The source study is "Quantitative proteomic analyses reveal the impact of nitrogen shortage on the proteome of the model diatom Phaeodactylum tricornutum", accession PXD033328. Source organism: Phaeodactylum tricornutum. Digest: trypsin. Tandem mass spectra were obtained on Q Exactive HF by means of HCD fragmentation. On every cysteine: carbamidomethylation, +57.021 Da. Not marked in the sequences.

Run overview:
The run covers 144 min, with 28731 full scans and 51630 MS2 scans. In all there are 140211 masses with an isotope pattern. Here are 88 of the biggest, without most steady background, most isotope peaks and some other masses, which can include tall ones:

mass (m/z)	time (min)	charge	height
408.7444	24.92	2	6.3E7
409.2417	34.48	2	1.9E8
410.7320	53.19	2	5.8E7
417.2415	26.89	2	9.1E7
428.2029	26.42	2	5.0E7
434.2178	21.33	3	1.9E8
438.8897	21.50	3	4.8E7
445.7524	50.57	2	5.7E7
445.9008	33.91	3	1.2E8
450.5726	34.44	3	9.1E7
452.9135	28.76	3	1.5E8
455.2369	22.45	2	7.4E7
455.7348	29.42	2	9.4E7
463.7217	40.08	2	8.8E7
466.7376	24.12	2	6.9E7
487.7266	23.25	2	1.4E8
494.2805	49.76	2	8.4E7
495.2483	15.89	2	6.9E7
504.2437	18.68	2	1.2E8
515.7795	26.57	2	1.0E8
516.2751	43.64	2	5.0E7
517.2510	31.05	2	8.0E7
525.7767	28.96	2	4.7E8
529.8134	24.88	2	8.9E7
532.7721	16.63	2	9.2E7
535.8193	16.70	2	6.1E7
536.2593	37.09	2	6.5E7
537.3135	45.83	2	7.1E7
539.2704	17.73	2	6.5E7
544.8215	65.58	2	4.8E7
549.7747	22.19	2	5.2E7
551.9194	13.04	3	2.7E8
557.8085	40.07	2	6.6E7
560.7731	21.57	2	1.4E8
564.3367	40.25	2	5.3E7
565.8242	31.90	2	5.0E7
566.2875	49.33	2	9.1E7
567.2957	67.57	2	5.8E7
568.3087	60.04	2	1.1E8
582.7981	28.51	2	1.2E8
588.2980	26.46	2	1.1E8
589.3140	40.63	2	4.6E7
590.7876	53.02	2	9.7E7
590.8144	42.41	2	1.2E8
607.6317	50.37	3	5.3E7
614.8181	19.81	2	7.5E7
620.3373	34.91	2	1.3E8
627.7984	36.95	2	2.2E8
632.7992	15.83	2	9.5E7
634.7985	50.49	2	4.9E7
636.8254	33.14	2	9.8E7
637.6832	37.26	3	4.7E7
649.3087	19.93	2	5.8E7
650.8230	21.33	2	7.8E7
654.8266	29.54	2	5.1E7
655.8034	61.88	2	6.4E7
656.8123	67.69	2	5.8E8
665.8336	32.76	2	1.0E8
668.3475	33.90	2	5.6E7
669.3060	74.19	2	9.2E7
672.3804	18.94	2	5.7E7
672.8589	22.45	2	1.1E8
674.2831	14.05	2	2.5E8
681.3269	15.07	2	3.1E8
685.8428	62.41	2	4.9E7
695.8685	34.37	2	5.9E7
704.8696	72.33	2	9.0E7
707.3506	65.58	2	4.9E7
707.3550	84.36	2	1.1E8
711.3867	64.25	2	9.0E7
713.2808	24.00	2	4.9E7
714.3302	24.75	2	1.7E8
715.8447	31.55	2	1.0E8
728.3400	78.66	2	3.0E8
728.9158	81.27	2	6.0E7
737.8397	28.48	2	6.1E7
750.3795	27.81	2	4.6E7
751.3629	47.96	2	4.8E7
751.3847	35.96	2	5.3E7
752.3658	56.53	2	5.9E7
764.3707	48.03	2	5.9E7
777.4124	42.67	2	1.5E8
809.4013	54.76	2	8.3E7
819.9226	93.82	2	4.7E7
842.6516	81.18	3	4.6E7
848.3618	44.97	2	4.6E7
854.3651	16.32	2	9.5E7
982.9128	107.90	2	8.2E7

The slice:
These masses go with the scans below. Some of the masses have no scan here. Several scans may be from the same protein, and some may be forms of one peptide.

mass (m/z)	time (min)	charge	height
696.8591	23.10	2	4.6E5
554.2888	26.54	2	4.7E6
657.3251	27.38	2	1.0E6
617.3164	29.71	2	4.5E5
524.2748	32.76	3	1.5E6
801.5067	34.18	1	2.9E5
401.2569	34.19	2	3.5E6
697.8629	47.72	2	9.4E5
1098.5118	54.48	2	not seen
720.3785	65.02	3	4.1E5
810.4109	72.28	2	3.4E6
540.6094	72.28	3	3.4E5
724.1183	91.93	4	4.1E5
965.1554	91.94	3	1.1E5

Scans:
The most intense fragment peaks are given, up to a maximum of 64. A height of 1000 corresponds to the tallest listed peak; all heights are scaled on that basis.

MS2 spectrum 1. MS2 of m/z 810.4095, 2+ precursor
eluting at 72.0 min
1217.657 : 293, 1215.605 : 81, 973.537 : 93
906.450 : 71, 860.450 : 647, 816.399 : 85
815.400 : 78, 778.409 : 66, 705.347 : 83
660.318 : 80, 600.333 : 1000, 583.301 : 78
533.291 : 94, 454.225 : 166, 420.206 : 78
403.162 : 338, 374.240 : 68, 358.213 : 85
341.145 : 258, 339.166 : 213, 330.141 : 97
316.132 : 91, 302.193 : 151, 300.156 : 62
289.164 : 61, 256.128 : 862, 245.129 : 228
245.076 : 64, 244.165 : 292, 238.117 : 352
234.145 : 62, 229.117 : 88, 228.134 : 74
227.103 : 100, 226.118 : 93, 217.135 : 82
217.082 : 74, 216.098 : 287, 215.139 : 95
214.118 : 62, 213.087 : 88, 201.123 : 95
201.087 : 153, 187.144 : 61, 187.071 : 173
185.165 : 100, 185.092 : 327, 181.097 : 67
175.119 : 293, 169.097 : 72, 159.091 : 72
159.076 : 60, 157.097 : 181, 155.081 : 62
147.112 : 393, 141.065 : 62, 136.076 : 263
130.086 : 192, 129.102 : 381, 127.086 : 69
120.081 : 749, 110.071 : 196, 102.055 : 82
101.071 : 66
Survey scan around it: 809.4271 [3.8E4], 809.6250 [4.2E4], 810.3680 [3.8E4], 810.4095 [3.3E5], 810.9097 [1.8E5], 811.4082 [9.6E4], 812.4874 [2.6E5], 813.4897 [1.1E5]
Putative IDs:
1) SPAM(ox)PFLPYPENLK (prob. 99%)
Labelled peaks: 147.112 is y(1) | 374.240 is y(3) | 600.333 is y(5) | 860.450 is y(7) | 973.537 is y(8) | 1217.657 is y(10) | 185.092 is b(2) | 256.128 is b(3) | 403.162 is b(4) | 129.102 is y(1)-18 | 130.086 is y(1)-17 | 583.301 is y(5)-17 | 238.117 is b(3)-18 | 339.166 is b(4)-64 | 157.097 is a(2) | 228.134 is a(3) | 778.409 is prec-64^2+ | 169.097 is int. PA | 217.135 is int. PF-28 | 227.103 is int. PE | 245.129 is int. PF | 316.132 is int. PAM(ox) | 341.145 is int. PEN | 358.213 is int. PFL | 102.055 is Imm-E | 120.081 is Imm-F | 136.076 is Imm-Y

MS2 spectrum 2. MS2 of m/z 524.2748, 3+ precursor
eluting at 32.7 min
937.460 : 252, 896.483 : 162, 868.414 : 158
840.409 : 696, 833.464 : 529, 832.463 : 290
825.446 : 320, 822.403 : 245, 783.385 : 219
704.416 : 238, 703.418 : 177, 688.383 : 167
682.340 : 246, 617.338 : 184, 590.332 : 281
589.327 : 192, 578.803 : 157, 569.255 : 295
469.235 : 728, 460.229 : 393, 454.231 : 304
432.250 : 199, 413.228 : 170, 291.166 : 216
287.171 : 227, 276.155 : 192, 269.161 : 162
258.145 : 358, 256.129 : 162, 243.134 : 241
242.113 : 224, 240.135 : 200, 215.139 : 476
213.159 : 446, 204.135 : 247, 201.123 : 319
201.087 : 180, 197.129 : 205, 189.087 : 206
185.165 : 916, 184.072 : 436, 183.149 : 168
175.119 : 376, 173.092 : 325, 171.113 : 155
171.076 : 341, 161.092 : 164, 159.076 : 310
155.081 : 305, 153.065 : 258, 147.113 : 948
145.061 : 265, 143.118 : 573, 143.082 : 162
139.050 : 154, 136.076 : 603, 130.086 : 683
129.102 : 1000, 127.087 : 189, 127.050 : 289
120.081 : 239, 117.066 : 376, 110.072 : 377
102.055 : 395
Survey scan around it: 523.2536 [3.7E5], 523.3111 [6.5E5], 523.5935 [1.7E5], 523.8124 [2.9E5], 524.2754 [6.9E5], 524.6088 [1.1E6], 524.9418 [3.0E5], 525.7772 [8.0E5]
Putative IDs:
1) GSGLTSATAHDALLEK (prob. 90%)
Labelled peaks: 147.113 is y(1) | 276.155 is y(2) | 688.383 is y(6) | 825.446 is y(7) | 413.228 is y(7)^2+ | 896.483 is y(8) | 145.061 is b(2) | 129.102 is y(1)-18 | 130.086 is y(1)-17 | 258.145 is y(2)-18 | 127.050 is b(2)-18 | 184.072 is b(3)-18 | 117.066 is a(2) | 102.055 is Imm-E | 110.072 is Imm-H

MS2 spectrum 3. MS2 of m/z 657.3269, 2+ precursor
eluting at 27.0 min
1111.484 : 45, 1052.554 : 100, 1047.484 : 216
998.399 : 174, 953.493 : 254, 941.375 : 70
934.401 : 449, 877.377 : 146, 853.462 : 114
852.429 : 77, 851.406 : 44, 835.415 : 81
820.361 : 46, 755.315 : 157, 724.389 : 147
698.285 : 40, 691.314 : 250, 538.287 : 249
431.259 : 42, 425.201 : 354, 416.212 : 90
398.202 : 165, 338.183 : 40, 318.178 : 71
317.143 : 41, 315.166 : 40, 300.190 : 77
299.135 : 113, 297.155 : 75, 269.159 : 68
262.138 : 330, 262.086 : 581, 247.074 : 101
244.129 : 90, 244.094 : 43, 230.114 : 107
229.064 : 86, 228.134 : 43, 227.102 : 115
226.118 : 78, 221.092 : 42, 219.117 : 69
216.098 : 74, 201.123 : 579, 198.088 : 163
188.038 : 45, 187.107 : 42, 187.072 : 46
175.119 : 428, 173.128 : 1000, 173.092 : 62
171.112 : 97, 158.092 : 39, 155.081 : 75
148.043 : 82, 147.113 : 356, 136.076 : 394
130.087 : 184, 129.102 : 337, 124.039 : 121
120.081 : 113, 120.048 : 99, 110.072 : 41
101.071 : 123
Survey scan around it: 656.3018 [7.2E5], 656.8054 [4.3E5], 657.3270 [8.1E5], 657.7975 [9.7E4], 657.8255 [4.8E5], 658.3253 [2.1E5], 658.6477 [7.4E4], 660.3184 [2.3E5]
Putative IDs:
1) GGM(ox)VTQSVLYDK (prob. 99%)
Labelled peaks: 147.113 is y(1) | 262.138 is y(2) | 425.201 is y(3) | 538.287 is y(4) | 724.389 is y(6) | 953.493 is y(8) | 1052.554 is y(9) | 262.086 is b(3) | 129.102 is y(1)-18 | 130.087 is y(1)-17 | 244.129 is y(2)-18 | 835.415 is y(7)-17 | 198.088 is b(3)-64 | 297.155 is b(4)-64 | 398.202 is b(5)-64 | 299.135 is int. TQS-18 | 300.190 is int. SVL | 315.166 is int. QSV | 317.143 is int. TQS | 416.212 is int. VTQS | 101.071 is Imm-Q | 136.076 is Imm-Y

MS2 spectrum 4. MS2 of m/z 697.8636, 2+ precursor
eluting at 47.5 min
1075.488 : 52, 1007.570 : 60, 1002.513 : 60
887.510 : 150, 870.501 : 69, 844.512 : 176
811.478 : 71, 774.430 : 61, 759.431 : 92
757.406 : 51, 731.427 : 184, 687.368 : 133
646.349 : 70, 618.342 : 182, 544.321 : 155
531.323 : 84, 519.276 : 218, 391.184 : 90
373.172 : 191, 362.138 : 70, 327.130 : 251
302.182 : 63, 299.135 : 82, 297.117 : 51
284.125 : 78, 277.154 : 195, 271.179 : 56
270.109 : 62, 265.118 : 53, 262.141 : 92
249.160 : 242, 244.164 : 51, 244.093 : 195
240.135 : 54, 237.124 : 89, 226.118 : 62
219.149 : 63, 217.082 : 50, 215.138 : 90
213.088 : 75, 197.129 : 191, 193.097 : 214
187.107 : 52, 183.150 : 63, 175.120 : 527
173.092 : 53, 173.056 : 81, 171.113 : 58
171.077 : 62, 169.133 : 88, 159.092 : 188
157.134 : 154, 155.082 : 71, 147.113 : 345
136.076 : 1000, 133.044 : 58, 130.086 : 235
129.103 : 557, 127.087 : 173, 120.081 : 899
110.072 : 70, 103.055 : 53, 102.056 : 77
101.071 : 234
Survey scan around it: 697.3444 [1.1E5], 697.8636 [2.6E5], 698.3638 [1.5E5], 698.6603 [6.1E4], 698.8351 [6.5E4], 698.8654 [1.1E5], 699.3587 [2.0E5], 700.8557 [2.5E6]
Putative IDs: not identified

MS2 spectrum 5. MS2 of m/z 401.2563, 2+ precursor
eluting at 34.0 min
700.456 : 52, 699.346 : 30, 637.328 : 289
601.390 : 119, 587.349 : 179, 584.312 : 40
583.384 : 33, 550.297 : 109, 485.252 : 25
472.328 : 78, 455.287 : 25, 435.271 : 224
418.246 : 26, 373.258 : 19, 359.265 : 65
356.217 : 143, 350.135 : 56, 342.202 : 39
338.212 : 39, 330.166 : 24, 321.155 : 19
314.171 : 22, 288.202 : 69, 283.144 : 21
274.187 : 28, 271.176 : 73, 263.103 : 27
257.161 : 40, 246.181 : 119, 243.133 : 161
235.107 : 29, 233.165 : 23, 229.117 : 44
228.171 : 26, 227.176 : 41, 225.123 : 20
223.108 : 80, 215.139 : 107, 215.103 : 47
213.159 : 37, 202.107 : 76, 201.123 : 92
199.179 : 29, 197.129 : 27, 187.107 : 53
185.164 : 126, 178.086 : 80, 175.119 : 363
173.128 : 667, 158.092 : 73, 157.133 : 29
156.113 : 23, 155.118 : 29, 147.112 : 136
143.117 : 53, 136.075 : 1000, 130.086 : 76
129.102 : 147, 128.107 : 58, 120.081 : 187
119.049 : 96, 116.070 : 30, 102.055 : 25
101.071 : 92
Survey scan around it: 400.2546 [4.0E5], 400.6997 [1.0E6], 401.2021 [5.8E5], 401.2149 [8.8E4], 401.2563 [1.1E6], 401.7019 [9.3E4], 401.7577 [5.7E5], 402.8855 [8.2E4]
Putative IDs:
1) TVEILVK (prob. 99%)
Labelled peaks: 147.112 is y(1) | 246.181 is y(2) | 359.265 is y(3) | 601.390 is y(5) | 700.456 is y(6) | 201.123 is b(2) | 330.166 is b(3) | 129.102 is y(1)-18 | 130.086 is y(1)-17 | 228.171 is y(2)-18 | 583.384 is y(5)-18 | 173.128 is a(2) | 342.202 is int. VEI | 356.217 is int. EIL | 455.287 is int. VEIL | 102.055 is Imm-E

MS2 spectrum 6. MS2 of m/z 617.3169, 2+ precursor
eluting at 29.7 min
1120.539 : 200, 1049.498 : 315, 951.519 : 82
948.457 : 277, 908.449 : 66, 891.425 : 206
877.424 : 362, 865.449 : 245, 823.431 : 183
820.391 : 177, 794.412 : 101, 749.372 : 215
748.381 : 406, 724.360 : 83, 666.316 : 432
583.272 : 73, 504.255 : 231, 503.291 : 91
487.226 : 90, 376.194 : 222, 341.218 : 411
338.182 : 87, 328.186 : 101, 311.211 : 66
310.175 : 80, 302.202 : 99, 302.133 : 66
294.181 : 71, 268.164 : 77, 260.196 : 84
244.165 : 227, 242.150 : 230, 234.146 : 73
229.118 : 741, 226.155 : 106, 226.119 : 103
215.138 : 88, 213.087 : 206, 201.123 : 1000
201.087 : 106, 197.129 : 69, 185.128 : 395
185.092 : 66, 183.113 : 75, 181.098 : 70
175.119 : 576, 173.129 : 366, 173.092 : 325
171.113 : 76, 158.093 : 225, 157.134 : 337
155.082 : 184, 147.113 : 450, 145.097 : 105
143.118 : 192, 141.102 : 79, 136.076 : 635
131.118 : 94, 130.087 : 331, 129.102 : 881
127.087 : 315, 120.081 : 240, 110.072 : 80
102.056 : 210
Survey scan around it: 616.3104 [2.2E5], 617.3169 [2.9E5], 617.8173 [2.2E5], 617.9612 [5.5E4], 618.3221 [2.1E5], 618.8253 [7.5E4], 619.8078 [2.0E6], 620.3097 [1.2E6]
Putative IDs:
1) IATAEMLQGSGR (prob. 99%)
Labelled peaks: 175.119 is y(1) | 376.194 is y(4) | 504.255 is y(5) | 748.381 is y(7) | 877.424 is y(8) | 948.457 is y(9) | 1049.498 is y(10) | 1120.539 is y(11) | 185.128 is b(2) | 158.093 is y(1)-17 | 487.226 is y(5)-17 | 268.164 is b(3)-18 | 157.134 is a(2) | 302.133 is int. TAE | 102.056 is Imm-E

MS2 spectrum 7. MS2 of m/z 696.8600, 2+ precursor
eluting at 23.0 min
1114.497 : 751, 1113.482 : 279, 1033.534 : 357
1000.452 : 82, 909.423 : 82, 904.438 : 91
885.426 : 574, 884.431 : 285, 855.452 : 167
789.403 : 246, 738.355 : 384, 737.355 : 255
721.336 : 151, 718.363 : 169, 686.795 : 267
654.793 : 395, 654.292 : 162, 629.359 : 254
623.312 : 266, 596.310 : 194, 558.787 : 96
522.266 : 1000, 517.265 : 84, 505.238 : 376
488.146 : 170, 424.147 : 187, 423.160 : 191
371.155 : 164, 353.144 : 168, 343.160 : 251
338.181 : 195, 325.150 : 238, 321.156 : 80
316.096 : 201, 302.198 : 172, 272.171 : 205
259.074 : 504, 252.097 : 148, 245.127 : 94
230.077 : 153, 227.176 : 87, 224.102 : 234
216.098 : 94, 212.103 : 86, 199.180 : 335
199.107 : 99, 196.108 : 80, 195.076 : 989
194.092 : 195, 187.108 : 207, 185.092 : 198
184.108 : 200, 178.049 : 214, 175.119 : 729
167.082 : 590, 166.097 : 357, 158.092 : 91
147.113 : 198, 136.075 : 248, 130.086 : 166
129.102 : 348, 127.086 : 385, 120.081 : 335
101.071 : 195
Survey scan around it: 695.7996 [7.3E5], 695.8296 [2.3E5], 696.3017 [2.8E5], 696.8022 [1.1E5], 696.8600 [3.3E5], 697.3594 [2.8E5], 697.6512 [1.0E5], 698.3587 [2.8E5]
Putative IDs: not identified

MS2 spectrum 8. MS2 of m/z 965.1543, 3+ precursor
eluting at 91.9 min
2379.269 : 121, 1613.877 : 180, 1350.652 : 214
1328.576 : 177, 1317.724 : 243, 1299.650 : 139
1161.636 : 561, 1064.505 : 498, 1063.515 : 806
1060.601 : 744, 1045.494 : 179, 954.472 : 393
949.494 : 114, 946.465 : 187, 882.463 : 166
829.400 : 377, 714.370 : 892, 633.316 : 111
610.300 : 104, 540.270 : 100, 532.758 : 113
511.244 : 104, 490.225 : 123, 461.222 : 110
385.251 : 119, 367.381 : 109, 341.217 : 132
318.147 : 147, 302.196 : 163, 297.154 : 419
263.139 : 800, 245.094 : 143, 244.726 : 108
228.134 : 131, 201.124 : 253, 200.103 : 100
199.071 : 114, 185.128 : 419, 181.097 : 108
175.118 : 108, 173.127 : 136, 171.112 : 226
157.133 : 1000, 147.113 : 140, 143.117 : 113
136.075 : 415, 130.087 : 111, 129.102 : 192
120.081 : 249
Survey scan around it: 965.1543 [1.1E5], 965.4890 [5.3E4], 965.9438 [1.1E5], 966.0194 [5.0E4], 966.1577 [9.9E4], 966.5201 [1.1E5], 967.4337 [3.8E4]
Putative IDs:
1) AIEGAGFDIISIQDITSVPHN(deam)GCRPPK (prob. 90%)
Labelled peaks: 147.113 is y(1) | 341.217 is y(3) | 171.112 is y(3)^2+ | 714.370 is y(6) | 829.400 is y(7) | 1063.515 is y(9) | 1350.652 is y(12) | 185.128 is b(2) | 129.102 is y(1)-18 | 130.087 is y(1)-17 | 157.133 is a(2) | 511.244 is int. CRPP | 120.081 is Imm-F

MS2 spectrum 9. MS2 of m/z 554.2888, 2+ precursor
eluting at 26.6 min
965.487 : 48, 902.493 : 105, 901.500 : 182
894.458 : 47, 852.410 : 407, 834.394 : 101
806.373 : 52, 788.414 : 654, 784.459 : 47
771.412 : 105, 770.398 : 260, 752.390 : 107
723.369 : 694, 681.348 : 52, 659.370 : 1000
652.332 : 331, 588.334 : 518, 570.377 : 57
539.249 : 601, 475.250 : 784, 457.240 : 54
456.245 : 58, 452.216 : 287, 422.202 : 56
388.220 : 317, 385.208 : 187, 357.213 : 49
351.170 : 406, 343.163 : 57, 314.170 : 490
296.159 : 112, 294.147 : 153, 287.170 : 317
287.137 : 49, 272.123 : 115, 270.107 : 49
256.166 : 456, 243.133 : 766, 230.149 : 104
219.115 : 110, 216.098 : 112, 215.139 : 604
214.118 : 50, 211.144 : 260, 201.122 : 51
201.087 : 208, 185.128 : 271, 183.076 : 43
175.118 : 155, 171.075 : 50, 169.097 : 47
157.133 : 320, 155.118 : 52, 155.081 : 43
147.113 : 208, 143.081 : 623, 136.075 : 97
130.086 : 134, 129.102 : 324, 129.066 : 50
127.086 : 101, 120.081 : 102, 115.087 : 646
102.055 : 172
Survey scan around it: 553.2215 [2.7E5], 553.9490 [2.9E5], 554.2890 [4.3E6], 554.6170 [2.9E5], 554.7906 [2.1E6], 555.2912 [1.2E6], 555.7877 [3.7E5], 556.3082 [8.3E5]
Putative IDs:
1) AALEALSTGM(ox)K (prob. 99%)
Labelled peaks: 147.113 is y(1) | 294.147 is y(2) | 351.170 is y(3) | 452.216 is y(4) | 539.249 is y(5) | 652.332 is y(6) | 723.369 is y(7) | 852.410 is y(8) | 965.487 is y(9) | 143.081 is b(2) | 256.166 is b(3) | 385.208 is b(4) | 456.245 is b(5) | 129.102 is y(1)-18 | 130.086 is y(1)-17 | 230.149 is y(2)-64 | 287.170 is y(3)-64 | 388.220 is y(4)-64 | 475.250 is y(5)-64 | 588.334 is y(6)-64 | 659.370 is y(7)-64 | 788.414 is y(8)-64 | 834.394 is y(8)-18 | 901.500 is y(9)-64 | 115.087 is a(2) | 357.213 is a(4) | 296.159 is int. ALE-18 | 314.170 is int. ALE | 102.055 is Imm-E

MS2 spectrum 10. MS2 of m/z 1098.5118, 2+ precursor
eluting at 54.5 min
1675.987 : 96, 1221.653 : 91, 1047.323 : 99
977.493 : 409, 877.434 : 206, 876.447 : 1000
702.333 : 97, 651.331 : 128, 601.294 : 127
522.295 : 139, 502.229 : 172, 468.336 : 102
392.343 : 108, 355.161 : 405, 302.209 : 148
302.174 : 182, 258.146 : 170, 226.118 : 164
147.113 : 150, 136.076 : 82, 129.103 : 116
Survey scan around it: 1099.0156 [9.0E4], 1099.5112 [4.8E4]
Putative IDs:
1) VGSM(ox)GGGEDTAQITPQEFVEK (prob. 90%)
Labelled peaks: 147.113 is y(1) | 522.295 is y(4) | 651.331 is y(5) | 876.447 is y(7) | 977.493 is y(8) | 258.146 is y(2)-18 | 226.118 is b(3)-18 | 129.103 is a(2) | 355.161 is int. PQE | 502.229 is int. PQEF

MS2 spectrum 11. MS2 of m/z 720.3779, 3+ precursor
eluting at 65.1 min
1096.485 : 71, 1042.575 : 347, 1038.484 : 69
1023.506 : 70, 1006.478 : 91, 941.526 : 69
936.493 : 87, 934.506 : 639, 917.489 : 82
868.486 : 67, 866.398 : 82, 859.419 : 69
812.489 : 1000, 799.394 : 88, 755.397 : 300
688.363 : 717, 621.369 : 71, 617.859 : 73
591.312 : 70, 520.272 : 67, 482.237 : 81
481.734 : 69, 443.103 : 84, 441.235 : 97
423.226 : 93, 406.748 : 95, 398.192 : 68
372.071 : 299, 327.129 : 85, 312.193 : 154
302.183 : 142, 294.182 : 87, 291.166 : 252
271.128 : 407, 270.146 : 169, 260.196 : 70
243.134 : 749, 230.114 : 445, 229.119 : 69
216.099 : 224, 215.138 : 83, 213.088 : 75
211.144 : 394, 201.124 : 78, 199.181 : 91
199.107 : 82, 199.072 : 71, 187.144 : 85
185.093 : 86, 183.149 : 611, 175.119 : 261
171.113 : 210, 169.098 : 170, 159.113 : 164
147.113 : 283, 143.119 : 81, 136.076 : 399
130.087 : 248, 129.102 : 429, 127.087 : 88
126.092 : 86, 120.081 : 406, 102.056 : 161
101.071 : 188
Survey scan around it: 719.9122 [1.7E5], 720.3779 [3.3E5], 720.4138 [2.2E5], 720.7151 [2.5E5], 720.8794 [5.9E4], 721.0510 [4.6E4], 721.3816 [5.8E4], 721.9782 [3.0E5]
Putative IDs:
1) TPASTTITILESQQPASAASGK (prob. 90%)
Labelled peaks: 147.113 is y(1) | 291.166 is y(3) | 520.272 is y(6) | 591.312 is y(7) | 688.363 is y(8) | 199.107 is b(2) | 270.146 is b(3) | 129.102 is y(1)-18 | 130.087 is y(1)-17 | 799.394 is y(9)-17 | 936.493 is y(19)-18^2+ | 755.397 is b(8)-18 | 868.486 is b(9)-18 | 171.113 is a(2) | 216.099 is int. ASG | 230.114 is int. ASA | 101.071 is Imm-Q | 102.056 is Imm-E

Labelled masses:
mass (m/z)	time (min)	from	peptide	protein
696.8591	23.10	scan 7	no label	-
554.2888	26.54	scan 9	AALEALSTGM(ox)K	rps11
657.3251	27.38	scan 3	GGM(ox)VTQSVLYDK	Lhcr12
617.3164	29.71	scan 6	IATAEMLQGSGR	Lhcr12
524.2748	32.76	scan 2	GSGLTSATAHDALLEK	Lhcr12
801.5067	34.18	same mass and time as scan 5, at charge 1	TVEILVK	rps11
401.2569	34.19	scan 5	TVEILVK	rps11
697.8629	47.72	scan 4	no label	-
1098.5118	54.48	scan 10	VGSM(ox)GGGEDTAQITPQEFVEK	FAD dependent oxidoreductase domain-containing protein (B7FUG9)
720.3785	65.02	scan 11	TPASTTITILESQQPASAASGK	FAD dependent oxidoreductase domain-containing protein (B7FUG9)
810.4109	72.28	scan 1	SPAM(ox)PFLPYPENLK	Lhcr12
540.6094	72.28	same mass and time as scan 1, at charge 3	SPAM(ox)PFLPYPENLK	Lhcr12
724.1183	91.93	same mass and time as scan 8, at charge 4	AIEGAGFDIISIQDITSVPHN(deam)GCRPPK	rps11
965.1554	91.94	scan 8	AIEGAGFDIISIQDITSVPHN(deam)GCRPPK	rps11

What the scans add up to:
- Scans 1, 2, 3 and 6: 4 peptides of Protein fucoxanthin chlorophyll a/c protein (Lhcr12, B7FQE0). These scans cover residues 35-48, 102-117, 136-147 and 186-197 of its 202 residues.
- Scans 5, 8 and 9: 3 peptides of Small ribosomal subunit protein uS11c (rps11, A0T0J9). These scans cover residues 71-88 and 100-126 of its 130 residues.
- Scans 10 and 11: 2 peptides of FAD dependent oxidoreductase domain-containing protein (PHATRDRAFT_44549, B7FUG9). These scans cover residues 60-81 and 158-178 of its 443 residues.